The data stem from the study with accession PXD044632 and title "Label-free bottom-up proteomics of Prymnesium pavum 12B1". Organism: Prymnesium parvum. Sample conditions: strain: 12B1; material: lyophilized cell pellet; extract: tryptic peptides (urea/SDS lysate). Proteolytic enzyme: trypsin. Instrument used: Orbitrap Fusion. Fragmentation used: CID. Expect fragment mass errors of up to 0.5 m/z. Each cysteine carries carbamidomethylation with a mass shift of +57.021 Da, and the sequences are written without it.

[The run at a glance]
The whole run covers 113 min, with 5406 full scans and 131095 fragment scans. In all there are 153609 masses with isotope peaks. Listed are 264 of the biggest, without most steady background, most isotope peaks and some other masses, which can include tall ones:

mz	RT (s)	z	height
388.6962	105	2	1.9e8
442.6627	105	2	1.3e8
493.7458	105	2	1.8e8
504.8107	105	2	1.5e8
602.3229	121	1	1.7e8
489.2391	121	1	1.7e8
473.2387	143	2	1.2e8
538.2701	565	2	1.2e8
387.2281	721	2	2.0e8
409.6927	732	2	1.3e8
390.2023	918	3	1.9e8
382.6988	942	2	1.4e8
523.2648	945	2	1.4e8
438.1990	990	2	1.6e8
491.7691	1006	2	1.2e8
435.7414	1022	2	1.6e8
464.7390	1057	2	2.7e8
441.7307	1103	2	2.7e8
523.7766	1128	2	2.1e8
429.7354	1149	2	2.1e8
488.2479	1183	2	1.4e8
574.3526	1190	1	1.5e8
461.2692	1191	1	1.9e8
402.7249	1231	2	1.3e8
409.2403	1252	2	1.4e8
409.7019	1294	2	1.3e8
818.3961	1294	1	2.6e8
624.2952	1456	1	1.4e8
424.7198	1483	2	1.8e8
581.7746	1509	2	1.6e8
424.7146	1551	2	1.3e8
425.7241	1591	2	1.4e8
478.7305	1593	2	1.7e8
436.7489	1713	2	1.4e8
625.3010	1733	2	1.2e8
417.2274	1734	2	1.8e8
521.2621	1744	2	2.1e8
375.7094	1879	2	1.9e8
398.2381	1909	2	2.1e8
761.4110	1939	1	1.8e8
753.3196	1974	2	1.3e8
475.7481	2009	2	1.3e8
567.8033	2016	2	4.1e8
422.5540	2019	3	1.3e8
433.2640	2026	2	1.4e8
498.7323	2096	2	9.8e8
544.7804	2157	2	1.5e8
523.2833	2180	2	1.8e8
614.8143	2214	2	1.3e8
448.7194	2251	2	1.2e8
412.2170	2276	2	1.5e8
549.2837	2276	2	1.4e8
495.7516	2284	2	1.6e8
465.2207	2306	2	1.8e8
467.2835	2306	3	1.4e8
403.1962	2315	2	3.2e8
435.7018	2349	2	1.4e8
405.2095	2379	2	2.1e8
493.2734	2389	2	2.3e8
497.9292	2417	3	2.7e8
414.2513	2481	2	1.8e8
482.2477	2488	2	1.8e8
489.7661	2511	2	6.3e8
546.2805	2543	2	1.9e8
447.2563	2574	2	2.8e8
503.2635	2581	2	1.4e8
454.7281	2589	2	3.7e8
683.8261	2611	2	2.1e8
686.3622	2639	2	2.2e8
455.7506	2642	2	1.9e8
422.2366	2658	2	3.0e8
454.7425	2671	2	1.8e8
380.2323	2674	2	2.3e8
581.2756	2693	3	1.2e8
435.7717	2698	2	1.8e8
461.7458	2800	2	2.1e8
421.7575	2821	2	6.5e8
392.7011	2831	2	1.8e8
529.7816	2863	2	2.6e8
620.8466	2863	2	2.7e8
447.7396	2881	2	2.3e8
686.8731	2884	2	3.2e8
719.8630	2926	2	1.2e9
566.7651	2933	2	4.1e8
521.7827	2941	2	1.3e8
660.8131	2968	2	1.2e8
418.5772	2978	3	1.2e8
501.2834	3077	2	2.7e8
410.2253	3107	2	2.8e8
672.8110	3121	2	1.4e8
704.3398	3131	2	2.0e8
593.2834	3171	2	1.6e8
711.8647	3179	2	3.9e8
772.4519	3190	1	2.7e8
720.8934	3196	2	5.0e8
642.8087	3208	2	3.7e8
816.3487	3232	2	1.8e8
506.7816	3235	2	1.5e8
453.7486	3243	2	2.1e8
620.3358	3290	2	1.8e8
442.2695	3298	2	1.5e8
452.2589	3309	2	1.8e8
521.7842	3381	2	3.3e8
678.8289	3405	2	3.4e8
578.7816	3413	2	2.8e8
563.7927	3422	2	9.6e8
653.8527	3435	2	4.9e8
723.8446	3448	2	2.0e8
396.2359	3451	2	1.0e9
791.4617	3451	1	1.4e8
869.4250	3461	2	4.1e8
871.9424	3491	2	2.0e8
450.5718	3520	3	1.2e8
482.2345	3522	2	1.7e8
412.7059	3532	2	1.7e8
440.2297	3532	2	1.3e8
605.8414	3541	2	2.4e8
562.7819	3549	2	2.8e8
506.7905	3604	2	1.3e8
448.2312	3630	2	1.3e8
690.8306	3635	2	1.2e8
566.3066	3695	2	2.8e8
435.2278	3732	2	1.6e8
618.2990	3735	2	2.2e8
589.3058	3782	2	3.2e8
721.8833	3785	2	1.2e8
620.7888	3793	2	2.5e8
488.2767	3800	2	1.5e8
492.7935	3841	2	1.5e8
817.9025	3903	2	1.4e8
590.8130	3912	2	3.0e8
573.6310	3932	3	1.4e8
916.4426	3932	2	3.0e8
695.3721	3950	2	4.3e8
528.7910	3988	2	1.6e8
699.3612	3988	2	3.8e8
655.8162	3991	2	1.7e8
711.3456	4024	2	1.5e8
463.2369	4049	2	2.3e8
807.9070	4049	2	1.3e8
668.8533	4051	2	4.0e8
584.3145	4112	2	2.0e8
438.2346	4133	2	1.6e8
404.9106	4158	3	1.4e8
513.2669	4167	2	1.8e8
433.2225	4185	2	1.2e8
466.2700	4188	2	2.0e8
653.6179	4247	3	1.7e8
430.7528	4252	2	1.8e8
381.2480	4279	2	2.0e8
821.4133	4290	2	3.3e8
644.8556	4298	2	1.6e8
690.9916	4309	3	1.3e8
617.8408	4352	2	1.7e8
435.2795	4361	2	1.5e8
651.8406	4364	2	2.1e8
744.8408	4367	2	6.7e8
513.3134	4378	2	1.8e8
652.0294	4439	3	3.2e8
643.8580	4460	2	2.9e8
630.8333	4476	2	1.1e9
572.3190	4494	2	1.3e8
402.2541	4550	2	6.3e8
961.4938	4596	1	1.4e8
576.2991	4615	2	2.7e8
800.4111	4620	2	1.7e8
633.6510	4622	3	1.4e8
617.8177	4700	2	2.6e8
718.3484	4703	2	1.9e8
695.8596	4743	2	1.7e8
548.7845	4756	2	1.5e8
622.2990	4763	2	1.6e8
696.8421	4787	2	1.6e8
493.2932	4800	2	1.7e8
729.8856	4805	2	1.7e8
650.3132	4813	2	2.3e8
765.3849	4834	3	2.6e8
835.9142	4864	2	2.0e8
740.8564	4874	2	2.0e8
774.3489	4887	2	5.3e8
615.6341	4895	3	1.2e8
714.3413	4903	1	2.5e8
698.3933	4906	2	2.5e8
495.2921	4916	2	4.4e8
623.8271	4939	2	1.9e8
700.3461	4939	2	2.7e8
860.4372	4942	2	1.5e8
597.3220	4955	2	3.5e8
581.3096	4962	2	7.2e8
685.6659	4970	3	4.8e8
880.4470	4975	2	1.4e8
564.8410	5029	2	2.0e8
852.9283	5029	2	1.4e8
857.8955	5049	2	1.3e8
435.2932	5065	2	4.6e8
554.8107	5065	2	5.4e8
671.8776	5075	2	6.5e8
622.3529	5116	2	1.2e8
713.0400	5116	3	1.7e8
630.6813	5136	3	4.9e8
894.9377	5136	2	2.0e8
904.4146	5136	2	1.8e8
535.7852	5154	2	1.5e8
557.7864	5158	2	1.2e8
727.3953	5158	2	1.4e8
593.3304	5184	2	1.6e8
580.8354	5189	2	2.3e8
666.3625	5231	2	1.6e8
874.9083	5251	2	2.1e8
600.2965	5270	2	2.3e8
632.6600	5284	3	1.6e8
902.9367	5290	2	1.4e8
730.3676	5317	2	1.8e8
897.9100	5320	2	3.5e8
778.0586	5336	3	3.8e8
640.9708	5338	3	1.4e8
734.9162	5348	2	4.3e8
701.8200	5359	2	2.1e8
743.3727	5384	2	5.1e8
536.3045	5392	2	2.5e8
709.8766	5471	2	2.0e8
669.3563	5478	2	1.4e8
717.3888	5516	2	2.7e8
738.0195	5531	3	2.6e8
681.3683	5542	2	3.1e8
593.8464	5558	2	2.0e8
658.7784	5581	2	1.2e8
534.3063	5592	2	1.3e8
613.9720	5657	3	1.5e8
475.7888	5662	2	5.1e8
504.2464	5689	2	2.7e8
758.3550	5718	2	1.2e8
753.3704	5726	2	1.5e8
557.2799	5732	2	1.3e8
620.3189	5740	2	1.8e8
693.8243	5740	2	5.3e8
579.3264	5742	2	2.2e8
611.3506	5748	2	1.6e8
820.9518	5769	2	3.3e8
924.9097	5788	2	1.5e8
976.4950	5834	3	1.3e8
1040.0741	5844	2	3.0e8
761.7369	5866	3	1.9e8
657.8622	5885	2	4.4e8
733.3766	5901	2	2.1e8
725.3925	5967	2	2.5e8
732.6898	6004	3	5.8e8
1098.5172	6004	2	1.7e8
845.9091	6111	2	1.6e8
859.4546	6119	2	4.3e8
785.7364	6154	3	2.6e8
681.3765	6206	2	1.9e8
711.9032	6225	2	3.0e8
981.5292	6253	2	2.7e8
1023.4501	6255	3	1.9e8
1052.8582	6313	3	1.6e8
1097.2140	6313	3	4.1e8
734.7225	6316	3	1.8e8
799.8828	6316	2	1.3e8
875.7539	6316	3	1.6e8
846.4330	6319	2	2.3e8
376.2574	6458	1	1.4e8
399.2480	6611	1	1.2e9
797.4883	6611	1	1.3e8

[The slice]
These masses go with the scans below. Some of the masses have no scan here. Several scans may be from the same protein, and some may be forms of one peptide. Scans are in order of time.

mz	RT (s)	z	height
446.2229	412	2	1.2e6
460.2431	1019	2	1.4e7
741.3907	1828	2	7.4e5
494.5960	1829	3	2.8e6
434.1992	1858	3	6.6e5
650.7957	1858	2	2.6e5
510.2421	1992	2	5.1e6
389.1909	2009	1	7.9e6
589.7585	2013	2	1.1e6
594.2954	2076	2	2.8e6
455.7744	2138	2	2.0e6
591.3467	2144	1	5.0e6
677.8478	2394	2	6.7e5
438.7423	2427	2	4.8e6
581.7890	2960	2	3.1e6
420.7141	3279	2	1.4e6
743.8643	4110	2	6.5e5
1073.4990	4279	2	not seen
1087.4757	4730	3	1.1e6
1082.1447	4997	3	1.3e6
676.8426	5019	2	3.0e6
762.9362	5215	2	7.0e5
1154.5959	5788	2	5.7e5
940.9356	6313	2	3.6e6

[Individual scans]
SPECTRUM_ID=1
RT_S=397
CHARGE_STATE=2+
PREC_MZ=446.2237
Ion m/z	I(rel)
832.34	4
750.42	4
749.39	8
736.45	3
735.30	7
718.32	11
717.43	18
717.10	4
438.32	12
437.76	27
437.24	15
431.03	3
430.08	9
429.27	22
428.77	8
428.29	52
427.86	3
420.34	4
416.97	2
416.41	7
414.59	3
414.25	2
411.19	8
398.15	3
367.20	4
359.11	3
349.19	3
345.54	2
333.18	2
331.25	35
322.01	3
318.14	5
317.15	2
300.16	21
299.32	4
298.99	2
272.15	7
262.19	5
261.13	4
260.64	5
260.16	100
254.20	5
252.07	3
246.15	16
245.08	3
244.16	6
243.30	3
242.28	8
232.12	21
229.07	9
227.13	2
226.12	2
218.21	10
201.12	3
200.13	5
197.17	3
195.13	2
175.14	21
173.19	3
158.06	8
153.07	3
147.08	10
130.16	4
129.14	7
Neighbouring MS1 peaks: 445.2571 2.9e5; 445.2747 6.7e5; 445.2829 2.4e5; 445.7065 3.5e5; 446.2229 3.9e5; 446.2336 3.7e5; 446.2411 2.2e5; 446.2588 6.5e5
Call: none found

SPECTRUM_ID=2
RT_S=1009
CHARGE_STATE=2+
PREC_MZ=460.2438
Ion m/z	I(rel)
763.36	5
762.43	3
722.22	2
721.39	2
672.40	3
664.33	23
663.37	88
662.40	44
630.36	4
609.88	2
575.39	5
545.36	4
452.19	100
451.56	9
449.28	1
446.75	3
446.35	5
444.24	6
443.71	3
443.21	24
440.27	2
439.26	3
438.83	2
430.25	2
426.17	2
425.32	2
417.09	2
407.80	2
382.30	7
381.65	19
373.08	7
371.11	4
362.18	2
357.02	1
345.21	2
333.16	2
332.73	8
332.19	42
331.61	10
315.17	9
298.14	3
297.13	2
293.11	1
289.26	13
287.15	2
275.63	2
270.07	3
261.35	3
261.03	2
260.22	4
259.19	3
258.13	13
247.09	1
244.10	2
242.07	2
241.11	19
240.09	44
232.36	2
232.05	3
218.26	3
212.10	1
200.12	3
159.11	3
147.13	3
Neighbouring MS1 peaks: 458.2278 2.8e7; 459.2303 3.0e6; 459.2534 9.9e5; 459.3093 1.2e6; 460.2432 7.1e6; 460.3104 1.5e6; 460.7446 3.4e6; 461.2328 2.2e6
Call: no reliable match

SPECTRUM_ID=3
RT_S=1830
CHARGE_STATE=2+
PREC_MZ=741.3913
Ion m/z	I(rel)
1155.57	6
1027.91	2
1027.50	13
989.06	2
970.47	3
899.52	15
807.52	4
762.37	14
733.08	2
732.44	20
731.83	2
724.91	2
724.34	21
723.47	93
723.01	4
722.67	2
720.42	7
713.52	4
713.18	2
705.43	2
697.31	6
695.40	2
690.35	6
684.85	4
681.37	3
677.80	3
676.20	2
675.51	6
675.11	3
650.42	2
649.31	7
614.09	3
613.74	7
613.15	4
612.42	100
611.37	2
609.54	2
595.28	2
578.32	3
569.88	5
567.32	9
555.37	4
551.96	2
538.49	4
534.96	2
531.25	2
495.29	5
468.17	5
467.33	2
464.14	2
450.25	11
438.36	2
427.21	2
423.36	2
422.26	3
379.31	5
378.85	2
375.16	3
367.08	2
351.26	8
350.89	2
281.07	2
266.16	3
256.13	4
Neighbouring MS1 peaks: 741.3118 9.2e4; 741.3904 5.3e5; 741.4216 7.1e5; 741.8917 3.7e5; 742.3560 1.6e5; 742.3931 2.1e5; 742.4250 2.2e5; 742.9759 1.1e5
Call: LAAAQGAHSGSGVLSR
Est. probability: 99%
Protein: Peroxin-14 (AB1Y20_010780, A0AB34ISA7)
Marked peaks: 256.13 b3 | 375.16 y3 | 427.21 a5 | 450.25 y9 2+ | 495.29 b6-NH3 | 531.25 y5 | 555.37 a7 | 578.32 y12 2+ | 675.51 y7 | 684.85 y15 2+ | 720.42 b8 | 732.44 p-H2O 2+ | 762.37 y8 | 807.52 b9 | 899.52 y9 | 970.47 y10 | 1027.50 y11 | 1155.57 y12

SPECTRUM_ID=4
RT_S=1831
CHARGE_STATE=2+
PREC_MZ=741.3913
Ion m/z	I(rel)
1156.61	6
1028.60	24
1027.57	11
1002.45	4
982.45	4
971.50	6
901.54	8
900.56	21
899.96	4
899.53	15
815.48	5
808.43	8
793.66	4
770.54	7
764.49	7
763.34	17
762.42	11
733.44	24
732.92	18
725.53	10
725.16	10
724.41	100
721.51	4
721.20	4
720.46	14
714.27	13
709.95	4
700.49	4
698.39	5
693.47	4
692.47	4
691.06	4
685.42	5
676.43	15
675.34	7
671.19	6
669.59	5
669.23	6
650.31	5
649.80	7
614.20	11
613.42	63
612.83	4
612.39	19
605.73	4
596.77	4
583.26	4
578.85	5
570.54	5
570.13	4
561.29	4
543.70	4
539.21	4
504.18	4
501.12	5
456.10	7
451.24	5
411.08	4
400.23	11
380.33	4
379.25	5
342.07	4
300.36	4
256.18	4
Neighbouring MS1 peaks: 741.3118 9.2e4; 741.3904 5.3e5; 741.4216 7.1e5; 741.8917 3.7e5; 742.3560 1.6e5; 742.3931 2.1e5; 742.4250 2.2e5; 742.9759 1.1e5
The same precursor as scan 3 and at about the same time. Shared peaks include scan 3's b3, b8, y7, y8, y9 and y11.
Call: LAAAQGAHSGSGVLSR
Est. probability: 90%
Protein: Peroxin-14 (AB1Y20_010780, A0AB34ISA7)
Marked peaks: 256.18 b3 | 583.26 b7 | 675.34 y7 | 692.47 a8 | 720.46 b8 | 762.42 y8 | 899.53 y9 | 1027.57 y11

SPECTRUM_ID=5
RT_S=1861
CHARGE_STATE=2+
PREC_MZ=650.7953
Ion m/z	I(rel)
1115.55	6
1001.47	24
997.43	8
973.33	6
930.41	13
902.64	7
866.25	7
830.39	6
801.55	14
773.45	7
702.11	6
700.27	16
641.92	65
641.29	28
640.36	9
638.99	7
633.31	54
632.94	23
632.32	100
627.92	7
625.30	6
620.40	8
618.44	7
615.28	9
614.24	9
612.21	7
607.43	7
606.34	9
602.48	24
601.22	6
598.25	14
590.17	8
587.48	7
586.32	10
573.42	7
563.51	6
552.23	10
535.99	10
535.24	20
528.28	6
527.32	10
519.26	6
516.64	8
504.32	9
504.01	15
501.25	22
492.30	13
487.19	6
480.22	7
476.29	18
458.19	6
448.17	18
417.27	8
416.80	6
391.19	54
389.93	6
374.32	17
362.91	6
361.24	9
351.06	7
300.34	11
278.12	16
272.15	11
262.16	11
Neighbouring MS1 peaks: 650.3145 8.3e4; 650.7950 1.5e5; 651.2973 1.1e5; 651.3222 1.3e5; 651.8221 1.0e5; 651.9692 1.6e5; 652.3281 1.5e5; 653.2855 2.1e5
Call: WLAETHDGESR
Est. probability: 99%
Protein: Response regulatory domain-containing protein (AB1Y20_011391, A0AB34IPE8)
Marked peaks: 262.16 y2 | 272.15 a2 | 391.19 y3 | 448.17 y4 | 501.25 y9 2+ | 601.22 b5 | 641.92 p-H2O 2+ | 700.27 y6 | 930.41 y8 | 1001.47 y9

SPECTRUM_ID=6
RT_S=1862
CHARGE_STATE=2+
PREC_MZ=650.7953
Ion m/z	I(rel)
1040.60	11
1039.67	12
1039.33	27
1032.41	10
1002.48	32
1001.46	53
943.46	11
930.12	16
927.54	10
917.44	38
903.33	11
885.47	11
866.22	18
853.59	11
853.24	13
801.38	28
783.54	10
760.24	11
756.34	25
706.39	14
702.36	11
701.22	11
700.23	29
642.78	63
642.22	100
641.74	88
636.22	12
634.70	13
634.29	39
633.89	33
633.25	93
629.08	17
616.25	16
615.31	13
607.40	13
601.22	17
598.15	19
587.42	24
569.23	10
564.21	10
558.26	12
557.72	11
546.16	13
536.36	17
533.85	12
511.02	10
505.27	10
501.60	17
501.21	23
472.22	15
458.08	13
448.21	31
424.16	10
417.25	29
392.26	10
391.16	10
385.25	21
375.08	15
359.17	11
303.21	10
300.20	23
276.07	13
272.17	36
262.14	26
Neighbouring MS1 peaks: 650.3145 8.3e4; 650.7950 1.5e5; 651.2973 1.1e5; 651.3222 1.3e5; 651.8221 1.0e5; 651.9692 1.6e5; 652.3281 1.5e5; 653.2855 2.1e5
The same precursor as scan 5 and at about the same time. Shared peaks include that scan's b5, y2, y3, y4, y6, y9 and y9 2+.
Call: WLAETHDGESR
Est. probability: 99%
Protein: Response regulatory domain-containing protein (AB1Y20_011391, A0AB34IPE8)
Marked peaks: 262.14 y2 | 272.17 a2 | 300.20 b2 | 391.16 y3 | 448.21 y4 | 472.22 a4 | 501.21 y9 2+ | 546.16 y5-NH3 | 557.72 y10 2+ | 601.22 b5 | 642.22 p-H2O 2+ | 700.23 y6 | 701.22 y6 iso1 | 801.38 y7 | 1001.46 y9 | 1002.48 y9 iso1

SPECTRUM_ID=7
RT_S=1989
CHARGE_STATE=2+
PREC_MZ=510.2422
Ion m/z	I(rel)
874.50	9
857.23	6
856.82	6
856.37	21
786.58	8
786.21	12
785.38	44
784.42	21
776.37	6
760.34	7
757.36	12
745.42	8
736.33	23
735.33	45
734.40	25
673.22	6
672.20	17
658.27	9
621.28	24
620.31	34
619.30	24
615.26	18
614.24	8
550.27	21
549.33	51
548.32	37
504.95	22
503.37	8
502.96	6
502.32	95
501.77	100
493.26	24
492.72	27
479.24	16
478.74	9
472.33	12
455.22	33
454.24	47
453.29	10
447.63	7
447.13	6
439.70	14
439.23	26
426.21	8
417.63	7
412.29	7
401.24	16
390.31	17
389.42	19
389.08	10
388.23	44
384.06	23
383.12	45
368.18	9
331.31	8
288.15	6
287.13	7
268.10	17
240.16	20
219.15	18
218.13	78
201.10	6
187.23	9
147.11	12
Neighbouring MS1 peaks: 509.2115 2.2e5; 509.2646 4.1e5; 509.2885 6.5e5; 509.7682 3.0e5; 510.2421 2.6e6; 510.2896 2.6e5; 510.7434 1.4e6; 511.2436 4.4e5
Call: EGVDACGIAK
Est. probability: 99%
Protein: Uncharacterized protein (AB1Y20_019146, A0AB34JQL5)
Marked peaks: 147.11 y1 | 201.10 y2-NH3 | 218.13 y2 | 268.10 b3-H2O | 331.31 y3 | 383.12 b4-H2O | 388.23 y4 | 389.08 y4 iso1 | 401.24 b4 | 454.24 b5-H2O | 472.33 b5 | 548.32 y5 | 614.24 b6-H2O | 619.30 y6 | 734.40 y7

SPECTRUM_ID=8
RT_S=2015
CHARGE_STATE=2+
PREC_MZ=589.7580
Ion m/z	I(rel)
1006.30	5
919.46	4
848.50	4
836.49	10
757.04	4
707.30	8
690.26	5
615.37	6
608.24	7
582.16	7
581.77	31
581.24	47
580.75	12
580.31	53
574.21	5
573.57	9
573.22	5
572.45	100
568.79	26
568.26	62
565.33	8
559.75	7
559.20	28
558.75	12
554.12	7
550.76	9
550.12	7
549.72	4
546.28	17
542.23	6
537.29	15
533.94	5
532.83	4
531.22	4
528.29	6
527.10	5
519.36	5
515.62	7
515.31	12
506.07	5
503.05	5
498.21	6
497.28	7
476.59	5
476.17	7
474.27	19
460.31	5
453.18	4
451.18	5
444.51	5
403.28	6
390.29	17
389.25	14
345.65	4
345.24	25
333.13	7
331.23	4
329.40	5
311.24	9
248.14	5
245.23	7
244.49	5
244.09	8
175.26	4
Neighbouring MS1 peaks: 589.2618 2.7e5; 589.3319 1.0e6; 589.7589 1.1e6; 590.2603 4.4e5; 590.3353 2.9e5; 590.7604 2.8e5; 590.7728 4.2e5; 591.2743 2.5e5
Call: unknown

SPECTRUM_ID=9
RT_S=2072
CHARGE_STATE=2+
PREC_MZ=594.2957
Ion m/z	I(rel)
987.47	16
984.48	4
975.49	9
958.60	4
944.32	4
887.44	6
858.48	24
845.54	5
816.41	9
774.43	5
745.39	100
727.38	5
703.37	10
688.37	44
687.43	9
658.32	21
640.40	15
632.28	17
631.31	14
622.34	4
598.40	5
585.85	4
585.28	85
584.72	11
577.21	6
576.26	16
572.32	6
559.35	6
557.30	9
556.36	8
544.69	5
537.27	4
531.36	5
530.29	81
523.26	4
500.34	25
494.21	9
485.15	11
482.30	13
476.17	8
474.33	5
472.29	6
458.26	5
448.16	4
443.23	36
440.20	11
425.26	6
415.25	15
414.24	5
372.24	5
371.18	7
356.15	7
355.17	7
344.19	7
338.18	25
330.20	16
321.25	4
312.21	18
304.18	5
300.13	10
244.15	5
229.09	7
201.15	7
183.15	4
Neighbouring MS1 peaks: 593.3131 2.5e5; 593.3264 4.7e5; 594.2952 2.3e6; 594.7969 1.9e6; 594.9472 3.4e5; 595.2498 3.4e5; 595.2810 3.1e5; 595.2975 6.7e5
Call: VTELGGTPEER
Est. probability: 99%
Protein: Response regulatory domain-containing protein (AB1Y20_011391, A0AB34IPE8)
Marked peaks: 183.15 b2-H2O | 201.15 b2 | 304.18 y2 | 312.21 b3-H2O | 330.20 b3 | 415.25 a4 or y3-H2O | 425.26 b4-H2O | 443.23 b4 | 472.29 a5 | 482.30 b5-H2O | 494.21 y9 2+ | 500.34 b5 | 530.29 y4 | 531.36 y4 iso1 | 557.30 b6 | 585.28 p-H2O 2+ | 631.31 y5 | 640.40 b7-H2O | 658.32 b7 | 688.37 y6 | 745.39 y7 | 858.48 y8 | 987.47 y9

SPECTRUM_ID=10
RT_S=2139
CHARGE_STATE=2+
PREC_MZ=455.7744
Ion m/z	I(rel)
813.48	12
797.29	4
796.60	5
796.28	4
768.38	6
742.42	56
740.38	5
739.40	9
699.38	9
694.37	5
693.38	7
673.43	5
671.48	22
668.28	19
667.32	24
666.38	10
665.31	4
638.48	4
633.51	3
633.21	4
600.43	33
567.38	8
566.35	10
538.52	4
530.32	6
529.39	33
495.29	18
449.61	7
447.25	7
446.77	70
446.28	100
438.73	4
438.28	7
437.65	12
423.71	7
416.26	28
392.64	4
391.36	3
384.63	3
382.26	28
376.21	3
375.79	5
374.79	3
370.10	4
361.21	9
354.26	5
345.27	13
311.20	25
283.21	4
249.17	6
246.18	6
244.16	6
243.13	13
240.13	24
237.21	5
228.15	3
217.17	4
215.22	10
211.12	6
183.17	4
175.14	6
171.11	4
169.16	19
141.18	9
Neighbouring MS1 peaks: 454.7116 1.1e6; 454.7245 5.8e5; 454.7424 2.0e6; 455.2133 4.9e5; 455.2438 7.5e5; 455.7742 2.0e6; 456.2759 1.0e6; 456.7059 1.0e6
Call: PAAAAIAVAR
Est. probability: 99%
Protein: EF-hand domain-containing protein (AB1Y20_012598, A0AB34ILX2)
Marked peaks: 141.18 a2 | 169.16 b2 | 175.14 y1 | 228.15 y2-H2O | 240.13 b3 | 246.18 y2 | 283.21 a4 | 311.20 b4 | 345.27 y3 | 354.26 a5 | 382.26 b5 | 416.26 y4 | 446.28 p-H2O 2+ | 495.29 b6 | 529.39 y5 | 530.32 y5 iso1 | 566.35 b7 | 600.43 y6 | 671.48 y7 | 742.42 y8 | 813.48 y9

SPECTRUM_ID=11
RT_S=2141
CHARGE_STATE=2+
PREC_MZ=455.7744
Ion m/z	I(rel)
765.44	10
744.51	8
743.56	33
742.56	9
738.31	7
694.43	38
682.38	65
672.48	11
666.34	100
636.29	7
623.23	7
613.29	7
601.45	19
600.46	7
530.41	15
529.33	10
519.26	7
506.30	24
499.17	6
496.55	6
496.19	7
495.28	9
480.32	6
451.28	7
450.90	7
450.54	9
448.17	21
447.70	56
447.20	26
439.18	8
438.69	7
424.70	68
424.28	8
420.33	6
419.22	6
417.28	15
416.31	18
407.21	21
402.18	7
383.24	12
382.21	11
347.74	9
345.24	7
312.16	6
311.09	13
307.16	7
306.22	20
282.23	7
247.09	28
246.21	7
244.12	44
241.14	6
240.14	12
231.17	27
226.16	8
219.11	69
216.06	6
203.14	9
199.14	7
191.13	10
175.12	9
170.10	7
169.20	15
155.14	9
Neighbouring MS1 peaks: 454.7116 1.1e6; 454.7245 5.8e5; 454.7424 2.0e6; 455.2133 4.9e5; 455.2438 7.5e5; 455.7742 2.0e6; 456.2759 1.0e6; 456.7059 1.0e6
Same precursor as scan 10 and at about the same time. Recurring here: that scan's b6, y1, y2, y3, y4, y5, y6 and y8.
Call: PAAAAIAVAR
Est. probability: 90%
Protein: EF-hand domain-containing protein (AB1Y20_012598, A0AB34ILX2)
Marked peaks: 169.20 b2 | 175.12 y1 | 240.14 b3 | 246.21 y2 | 311.09 b4 | 345.24 y3 | 382.21 b5 | 407.21 y9 2+ | 416.31 y4 | 447.70 p-NH3 2+ | 495.28 b6 | 529.33 y5 | 600.46 y6 | 742.56 y8

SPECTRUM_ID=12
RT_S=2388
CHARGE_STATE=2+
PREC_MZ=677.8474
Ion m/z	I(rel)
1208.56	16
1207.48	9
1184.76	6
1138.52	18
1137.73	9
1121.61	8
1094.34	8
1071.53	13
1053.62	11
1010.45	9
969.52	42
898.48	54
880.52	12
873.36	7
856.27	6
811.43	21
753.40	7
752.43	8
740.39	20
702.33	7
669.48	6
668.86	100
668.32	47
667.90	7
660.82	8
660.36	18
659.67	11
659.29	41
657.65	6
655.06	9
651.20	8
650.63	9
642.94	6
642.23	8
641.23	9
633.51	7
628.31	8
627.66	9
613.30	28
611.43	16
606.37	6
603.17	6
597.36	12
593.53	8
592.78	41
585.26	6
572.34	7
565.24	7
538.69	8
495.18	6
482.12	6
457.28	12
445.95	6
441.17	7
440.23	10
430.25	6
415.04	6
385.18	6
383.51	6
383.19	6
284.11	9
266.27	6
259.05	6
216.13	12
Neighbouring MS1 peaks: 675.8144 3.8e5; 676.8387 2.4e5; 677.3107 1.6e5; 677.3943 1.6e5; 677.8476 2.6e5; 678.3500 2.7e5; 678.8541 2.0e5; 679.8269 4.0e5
Call: GISQASAEEVVHK
Est. probability: 99%
Protein: EF-hand domain-containing protein (AB1Y20_012598, A0AB34ILX2)
Marked peaks: 284.11 y2 | 383.19 y3 | 440.23 b5-NH3 | 457.28 b5 | 592.78 y11 2+ | 597.36 b7-H2O | 611.43 y5 | 668.86 p-H2O 2+ | 740.39 y6 | 811.43 y7 | 856.27 b9-NH3 | 873.36 b9 | 880.52 y8-H2O | 898.48 y8 | 969.52 y9 | 1071.53 b11 | 1208.56 b12

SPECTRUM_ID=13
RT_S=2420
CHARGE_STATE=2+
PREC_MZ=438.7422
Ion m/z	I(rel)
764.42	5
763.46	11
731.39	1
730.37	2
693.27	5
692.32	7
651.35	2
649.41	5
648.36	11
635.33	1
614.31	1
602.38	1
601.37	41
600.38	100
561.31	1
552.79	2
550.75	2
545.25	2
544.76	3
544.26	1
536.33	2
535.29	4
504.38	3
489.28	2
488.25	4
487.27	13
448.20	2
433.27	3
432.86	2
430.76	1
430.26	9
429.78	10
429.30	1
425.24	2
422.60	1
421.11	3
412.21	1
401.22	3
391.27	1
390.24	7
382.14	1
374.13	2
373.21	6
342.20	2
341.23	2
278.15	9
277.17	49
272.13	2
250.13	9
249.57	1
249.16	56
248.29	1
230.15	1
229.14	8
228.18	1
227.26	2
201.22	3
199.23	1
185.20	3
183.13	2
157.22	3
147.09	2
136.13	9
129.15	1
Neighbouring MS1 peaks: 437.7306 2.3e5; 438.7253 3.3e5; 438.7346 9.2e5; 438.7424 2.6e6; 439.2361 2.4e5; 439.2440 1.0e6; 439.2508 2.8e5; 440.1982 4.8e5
Call: LYINPEK
Est. probability: 99%
Protein: H/ACA ribonucleoprotein complex subunit (AB1Y20_006279, A0AB34J3J2)
Marked peaks: 136.13 immonium Y | 249.16 a2 | 277.17 b2 | 373.21 y3 | 374.13 y3 iso1 | 390.24 b3 | 391.27 b3 iso1 | 429.78 p-H2O 2+ | 487.27 y4 | 488.25 y4 iso1 | 504.38 b4 | 600.38 y5 | 763.46 y6 | 764.42 y6 iso1

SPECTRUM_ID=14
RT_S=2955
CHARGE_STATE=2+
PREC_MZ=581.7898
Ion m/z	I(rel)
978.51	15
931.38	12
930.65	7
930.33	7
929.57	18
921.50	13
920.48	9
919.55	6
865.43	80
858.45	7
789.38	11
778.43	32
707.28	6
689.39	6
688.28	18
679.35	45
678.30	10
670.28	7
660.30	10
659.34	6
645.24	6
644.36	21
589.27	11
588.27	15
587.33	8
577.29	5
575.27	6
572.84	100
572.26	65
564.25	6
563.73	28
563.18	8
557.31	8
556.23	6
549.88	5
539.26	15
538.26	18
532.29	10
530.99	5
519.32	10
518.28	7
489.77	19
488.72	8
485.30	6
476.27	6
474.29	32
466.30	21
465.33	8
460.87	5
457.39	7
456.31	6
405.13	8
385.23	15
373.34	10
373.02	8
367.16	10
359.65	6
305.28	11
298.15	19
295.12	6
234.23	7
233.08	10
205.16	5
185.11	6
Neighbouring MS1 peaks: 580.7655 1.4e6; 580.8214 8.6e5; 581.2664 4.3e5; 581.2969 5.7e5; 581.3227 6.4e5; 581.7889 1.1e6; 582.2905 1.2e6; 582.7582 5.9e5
Call: SPISVCVDASK
Est. probability: 99%
Protein: Uncharacterized protein (AB1Y20_019146, A0AB34JQL5)
Marked peaks: 185.11 b2 | 234.23 y2 | 298.15 b3 | 305.28 y3 | 367.16 b4-H2O | 385.23 b4 | 456.31 a5 | 466.30 b5-H2O | 489.77 y9 2+ | 519.32 y5 | 538.26 y10 2+ | 572.84 p-H2O 2+ | 644.36 b6 | 645.24 b6 iso1 | 679.35 y6 | 778.43 y7 | 858.45 b8 | 865.43 y8 | 929.57 b9 | 978.51 y9

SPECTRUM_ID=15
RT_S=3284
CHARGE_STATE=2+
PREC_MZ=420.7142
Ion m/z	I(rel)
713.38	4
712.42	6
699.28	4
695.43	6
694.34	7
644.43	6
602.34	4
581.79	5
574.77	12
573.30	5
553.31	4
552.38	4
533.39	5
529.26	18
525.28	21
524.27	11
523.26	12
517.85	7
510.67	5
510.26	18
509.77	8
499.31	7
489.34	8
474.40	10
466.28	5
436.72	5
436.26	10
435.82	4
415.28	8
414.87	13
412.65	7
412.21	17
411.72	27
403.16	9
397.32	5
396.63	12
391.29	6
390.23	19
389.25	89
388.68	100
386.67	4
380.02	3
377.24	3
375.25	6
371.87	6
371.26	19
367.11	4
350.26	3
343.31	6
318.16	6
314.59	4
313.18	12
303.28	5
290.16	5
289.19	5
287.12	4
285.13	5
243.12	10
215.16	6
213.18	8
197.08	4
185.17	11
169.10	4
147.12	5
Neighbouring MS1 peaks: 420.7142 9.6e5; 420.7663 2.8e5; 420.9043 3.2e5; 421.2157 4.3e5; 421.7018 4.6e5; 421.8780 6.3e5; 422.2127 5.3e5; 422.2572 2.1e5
Call: no reliable match

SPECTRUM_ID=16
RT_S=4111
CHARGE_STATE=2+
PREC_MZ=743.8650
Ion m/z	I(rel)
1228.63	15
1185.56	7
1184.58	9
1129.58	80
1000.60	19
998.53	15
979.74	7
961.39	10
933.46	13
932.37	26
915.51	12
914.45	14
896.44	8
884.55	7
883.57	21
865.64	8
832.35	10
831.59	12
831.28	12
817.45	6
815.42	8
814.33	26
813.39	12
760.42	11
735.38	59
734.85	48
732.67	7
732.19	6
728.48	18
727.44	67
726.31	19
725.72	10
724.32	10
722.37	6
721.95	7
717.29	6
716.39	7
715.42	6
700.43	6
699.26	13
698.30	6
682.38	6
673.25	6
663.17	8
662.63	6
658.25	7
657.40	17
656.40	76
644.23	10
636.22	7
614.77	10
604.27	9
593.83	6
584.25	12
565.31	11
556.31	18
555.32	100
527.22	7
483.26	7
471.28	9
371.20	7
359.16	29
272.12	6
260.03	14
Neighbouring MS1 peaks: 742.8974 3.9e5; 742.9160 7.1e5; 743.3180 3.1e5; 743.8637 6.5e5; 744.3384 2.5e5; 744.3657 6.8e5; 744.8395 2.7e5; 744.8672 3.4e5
Call: NTSWDGVATPSPVR
Est. probability: 99%
Protein: AMP-dependent synthetase/ligase domain-containing protein (AB1Y20_014023, A0AB34IH04)
Marked peaks: 371.20 y3 | 471.28 b4-H2O | 555.32 y5 | 556.31 y5 iso1 | 604.27 b5 | 644.23 b6-NH3 | 656.40 y6 | 657.40 y6 iso1 | 727.44 y7 | 728.48 y7 iso1 | 734.85 p-H2O 2+ | 760.42 b7 | 813.39 b8-H2O | 814.33 b8-NH3 | 815.42 b8-NH3 iso1 | 831.28 b8 | 865.64 y9-H2O | 883.57 y9 | 884.55 y9 iso1 | 914.45 b9-H2O | 932.37 b9 | 933.46 b9 iso1 | 998.53 y10 | 1184.58 y11

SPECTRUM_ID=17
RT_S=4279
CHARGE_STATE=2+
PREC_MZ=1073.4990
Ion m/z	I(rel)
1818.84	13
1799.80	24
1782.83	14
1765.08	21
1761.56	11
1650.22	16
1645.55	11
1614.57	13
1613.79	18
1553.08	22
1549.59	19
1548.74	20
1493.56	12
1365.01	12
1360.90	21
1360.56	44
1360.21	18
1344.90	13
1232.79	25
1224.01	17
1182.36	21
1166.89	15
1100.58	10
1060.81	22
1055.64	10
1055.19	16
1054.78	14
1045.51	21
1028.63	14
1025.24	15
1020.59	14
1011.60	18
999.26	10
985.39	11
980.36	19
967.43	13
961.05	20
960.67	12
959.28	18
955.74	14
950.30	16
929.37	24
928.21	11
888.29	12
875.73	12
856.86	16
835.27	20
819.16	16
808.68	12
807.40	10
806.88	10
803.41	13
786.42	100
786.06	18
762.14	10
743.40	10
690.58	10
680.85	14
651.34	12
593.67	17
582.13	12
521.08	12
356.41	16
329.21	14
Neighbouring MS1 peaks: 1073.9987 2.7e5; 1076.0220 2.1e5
Call: ALAAANASSAMSDAQPCSLPGR
Est. probability: 90%
Protein: CBS domain-containing protein (AB1Y20_016616, A0AB34IDX3)
Marked peaks: 329.21 y3 | 786.42 y7 | 959.28 b11 | 967.43 y9-H2O | 985.39 y9 | 1100.58 y10 | 1360.56 b15 | 1799.80 b19-H2O

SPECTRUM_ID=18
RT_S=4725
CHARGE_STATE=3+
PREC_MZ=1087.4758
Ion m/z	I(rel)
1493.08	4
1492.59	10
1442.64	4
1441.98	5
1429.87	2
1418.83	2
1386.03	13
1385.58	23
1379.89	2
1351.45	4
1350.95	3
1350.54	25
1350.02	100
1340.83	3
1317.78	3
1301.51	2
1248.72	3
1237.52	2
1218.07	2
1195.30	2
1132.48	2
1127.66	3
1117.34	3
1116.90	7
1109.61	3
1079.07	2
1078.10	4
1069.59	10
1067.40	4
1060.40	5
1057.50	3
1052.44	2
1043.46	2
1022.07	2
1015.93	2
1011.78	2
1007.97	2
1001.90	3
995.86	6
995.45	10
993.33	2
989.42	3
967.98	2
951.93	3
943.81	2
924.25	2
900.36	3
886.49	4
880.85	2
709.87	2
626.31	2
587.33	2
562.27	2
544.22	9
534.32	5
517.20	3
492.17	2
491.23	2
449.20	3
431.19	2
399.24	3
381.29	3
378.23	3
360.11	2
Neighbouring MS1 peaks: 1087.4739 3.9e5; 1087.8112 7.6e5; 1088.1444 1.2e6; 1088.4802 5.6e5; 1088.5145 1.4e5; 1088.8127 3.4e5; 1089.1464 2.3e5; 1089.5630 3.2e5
Call: LYTLAPQQIVSCDHTDM[+15.9949]GCNGGNTETAYK
Est. probability: 99%
Protein: Uncharacterized protein (AB1Y20_019146, A0AB34JQL5)
Marked peaks: 360.11 b3-H2O | 378.23 b3 | 381.29 y3 | 491.23 b4 | 544.22 b5-H2O | 562.27 b5 | 886.49 y16 2+ | 943.81 y17 2+ | 995.45 b17 2+ or y27 3+ | 1067.40 y19 2+ | 1109.61 b10-H2O | 1116.90 y20 2+ | 1127.66 b10 | 1237.52 y22 2+ | 1301.51 y23 2+ | 1350.02 y24 2+ | 1385.58 y25 2+ | 1492.59 y27 2+

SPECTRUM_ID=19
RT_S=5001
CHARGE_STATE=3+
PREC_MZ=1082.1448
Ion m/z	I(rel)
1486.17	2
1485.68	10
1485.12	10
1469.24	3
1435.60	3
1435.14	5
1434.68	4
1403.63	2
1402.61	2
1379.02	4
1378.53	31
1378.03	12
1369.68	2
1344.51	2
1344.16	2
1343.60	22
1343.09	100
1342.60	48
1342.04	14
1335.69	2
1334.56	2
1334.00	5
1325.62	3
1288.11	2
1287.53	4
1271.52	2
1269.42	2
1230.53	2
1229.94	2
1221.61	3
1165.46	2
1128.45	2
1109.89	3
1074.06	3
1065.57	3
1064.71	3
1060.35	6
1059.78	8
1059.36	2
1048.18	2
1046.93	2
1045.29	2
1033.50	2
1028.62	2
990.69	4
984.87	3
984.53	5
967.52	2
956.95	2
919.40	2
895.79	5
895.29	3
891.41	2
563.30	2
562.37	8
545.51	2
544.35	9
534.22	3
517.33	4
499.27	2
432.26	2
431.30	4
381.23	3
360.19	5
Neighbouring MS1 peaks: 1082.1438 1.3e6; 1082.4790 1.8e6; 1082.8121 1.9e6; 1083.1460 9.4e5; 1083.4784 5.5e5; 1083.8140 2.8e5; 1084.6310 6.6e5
Relative to scan 18, this peptide measures about 15.99 Da lighter. Shared peaks include that scan's b5 and y3. Shifted by that mass, divided by the ion's charge: that scan's y19 2+ to 1059.36, y24 2+ to 1342.04, y25 2+ to 1378.03.
Call: LYTLAPQQIVSCDHTDMGCNGGNTETAYK
Est. probability: 90%
Protein: Uncharacterized protein (AB1Y20_019146, A0AB34JQL5)
Marked peaks: 360.19 b3-H2O | 381.23 y3 | 544.35 b5-H2O | 545.51 b5-H2O iso1 | 562.37 b5 | 563.30 b5 iso1 | 1028.62 b9 | 1059.36 y19 2+ | 1165.46 y21 2+ | 1271.52 y12 | 1342.04 y24 2+ | 1378.03 y25 2+ | 1402.61 y13 | 1403.63 y13 iso1 | 1485.12 y27 2+

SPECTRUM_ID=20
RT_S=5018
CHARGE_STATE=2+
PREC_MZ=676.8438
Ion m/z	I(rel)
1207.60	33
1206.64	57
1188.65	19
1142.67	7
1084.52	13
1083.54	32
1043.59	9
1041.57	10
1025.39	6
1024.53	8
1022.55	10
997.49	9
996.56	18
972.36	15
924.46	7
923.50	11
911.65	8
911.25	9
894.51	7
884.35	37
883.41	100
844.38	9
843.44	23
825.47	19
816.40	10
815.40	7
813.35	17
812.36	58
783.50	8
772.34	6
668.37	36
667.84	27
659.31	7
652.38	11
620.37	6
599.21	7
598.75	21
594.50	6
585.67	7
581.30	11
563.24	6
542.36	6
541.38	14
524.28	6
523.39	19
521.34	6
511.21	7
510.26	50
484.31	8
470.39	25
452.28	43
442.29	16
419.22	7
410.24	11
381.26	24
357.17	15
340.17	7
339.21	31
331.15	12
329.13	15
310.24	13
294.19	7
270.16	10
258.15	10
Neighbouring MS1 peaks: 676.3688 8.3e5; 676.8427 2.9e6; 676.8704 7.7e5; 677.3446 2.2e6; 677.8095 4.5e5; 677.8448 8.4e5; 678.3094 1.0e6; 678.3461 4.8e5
Call: GVISIACAAEAYK
Est. probability: 99%
Protein: Uncharacterized protein (AB1Y20_019146, A0AB34JQL5)
Marked peaks: 270.16 b3 | 310.24 y2 | 339.21 b4-H2O | 357.17 b4 | 381.26 y3 | 442.29 a5 or y8 2+ | 452.28 b5-H2O | 470.39 b5 | 510.26 y4 | 511.21 y4 iso1 | 523.39 b6-H2O | 524.28 b6-H2O iso1 | 541.38 b6 | 563.24 y5-H2O | 581.30 y5 | 598.75 y11 2+ | 652.38 y6 | 667.84 p-H2O 2+ | 772.34 b8 | 812.36 y7 | 813.35 y7 iso1 | 815.40 a9 | 825.47 b9-H2O | 843.44 b9 | 844.38 b9 iso1 | 883.41 y8 | 884.35 y8 iso1 | 972.36 b10 | 996.56 y9 | 997.49 y9 iso1 | 1043.59 b11 | 1083.54 y10 | 1084.52 y10 iso1 | 1188.65 b12-H2O | 1206.64 b12 | 1207.60 b12 iso1

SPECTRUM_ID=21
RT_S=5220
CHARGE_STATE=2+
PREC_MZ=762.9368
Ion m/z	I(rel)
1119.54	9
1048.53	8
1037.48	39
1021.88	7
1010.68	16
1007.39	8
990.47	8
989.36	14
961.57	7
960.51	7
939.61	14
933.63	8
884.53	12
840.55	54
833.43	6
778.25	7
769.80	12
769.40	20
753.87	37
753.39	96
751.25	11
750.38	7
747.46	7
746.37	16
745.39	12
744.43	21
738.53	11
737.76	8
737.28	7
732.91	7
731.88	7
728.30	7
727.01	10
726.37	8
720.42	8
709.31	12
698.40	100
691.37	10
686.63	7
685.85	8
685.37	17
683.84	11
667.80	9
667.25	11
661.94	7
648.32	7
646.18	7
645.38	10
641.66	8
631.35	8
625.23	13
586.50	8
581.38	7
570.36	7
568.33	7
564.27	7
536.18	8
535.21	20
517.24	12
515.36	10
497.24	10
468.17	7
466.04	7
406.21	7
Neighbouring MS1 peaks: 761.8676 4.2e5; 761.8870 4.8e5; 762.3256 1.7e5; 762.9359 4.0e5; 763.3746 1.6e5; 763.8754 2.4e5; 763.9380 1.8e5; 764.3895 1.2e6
Call: LATSAAAVAPIAAELR
Est. probability: 90%
Protein: ABC transporter domain-containing protein (AB1Y20_007851, A0AB34IT28)
Marked peaks: 497.24 b6-H2O | 515.36 b6 | 568.33 b7-H2O | 586.50 b7 | 685.37 b8 | 738.53 b9-H2O | 753.87 p-H2O 2+ | 769.40 y7 | 840.55 y8 | 939.61 y9 | 1010.68 y10 | 1037.48 b12

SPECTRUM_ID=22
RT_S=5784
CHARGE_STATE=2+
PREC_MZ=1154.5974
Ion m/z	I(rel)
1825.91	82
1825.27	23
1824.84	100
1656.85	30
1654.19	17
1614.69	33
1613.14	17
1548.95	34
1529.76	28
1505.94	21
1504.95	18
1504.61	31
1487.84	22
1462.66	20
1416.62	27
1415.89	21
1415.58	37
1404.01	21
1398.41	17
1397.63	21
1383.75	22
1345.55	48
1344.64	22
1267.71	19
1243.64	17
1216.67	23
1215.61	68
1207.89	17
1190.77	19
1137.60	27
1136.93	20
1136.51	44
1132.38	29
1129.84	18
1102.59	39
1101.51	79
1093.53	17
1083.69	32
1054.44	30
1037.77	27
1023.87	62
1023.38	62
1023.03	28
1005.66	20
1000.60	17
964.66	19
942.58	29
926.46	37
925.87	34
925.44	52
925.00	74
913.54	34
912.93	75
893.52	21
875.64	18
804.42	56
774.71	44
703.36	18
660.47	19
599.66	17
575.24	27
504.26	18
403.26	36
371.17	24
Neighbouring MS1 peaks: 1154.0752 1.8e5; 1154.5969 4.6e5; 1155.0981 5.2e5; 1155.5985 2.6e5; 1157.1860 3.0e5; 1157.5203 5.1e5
Call: LSVALPAQLAENPAETQATMPR
Est. probability: 99%
Protein: Response regulatory domain-containing protein (AB1Y20_011391, A0AB34IPE8)
Marked peaks: 371.17 b4 | 403.26 y3 | 504.26 y4 | 575.24 y5 | 703.36 y6 | 804.42 y7 | 875.64 b9-H2O | 893.52 b9 | 912.93 y17 2+ | 964.66 b10 | 1054.44 y20 2+ | 1093.53 b11 | 1101.51 y10 | 1102.59 y10 iso1 | 1190.77 b12-NH3 | 1207.89 b12 | 1215.61 y11 | 1216.67 y11 iso1 | 1344.64 y12 | 1397.63 y13-H2O | 1415.58 y13 | 1487.84 b15-NH3 | 1504.61 b15 | 1656.85 y15 | 1824.84 y17

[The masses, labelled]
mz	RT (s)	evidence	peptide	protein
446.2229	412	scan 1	unknown	-
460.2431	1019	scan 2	unknown	-
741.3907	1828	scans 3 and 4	LAAAQGAHSGSGVLSR	Peroxin-14 (A0AB34ISA7)
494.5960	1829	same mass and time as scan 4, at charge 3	LAAAQGAHSGSGVLSR	Peroxin-14 (A0AB34ISA7)
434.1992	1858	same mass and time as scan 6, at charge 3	WLAETHDGESR	Response regulatory domain-containing protein (A0AB34IPE8)
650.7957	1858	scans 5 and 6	WLAETHDGESR	Response regulatory domain-containing protein (A0AB34IPE8)
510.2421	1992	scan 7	EGVDACGIAK	Uncharacterized protein (A0AB34JQL5)
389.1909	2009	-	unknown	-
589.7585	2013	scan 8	unknown	-
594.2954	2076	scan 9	VTELGGTPEER	Response regulatory domain-containing protein (A0AB34IPE8)
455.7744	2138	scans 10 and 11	PAAAAIAVAR	EF-hand domain-containing protein (A0AB34ILX2)
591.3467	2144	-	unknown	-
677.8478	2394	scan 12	GISQASAEEVVHK	EF-hand domain-containing protein (A0AB34ILX2)
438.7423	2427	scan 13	LYINPEK	H/ACA ribonucleoprotein complex subunit (A0AB34J3J2)
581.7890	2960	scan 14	SPISVCVDASK	Uncharacterized protein (A0AB34JQL5)
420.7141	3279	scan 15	unknown	-
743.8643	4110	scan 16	NTSWDGVATPSPVR	AMP-dependent synthetase/ligase domain-containing protein (A0AB34IH04)
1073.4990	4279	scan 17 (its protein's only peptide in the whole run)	ALAAANASSAMSDAQPCSLPGR	CBS domain-containing protein (A0AB34IDX3) (rests on one peptide)
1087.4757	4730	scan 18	LYTLAPQQIVSCDHTDM[+15.9949]GCNGGNTETAYK	Uncharacterized protein (A0AB34JQL5)
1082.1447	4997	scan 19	LYTLAPQQIVSCDHTDMGCNGGNTETAYK	Uncharacterized protein (A0AB34JQL5)
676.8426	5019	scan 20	GVISIACAAEAYK	Uncharacterized protein (A0AB34JQL5)
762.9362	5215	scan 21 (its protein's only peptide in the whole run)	LATSAAAVAPIAAELR	ABC transporter domain-containing protein (A0AB34IT28) (rests on one peptide)
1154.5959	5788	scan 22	LSVALPAQLAENPAETQATMPR	Response regulatory domain-containing protein (A0AB34IPE8)
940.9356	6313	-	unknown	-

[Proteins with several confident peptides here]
- Scans 5, 6, 9 and 22: 3 peptides of Response regulatory domain-containing protein (AB1Y20_011391, A0AB34IPE8). These scans cover residues 382-403, 431-441 and 566-576 of its 614 residues.
- Scans 7, 14, 18, 19 and 20: 4 peptides of Uncharacterized protein (AB1Y20_019146, A0AB34JQL5). These scans cover residues 51-63, 270-298, 358-368 and 421-430 of its 447 residues.
- Scans 10, 11 and 12: 2 peptides of EF-hand domain-containing protein (AB1Y20_012598, A0AB34ILX2). These scans cover residues 2-11 and 88-100 of its 192 residues.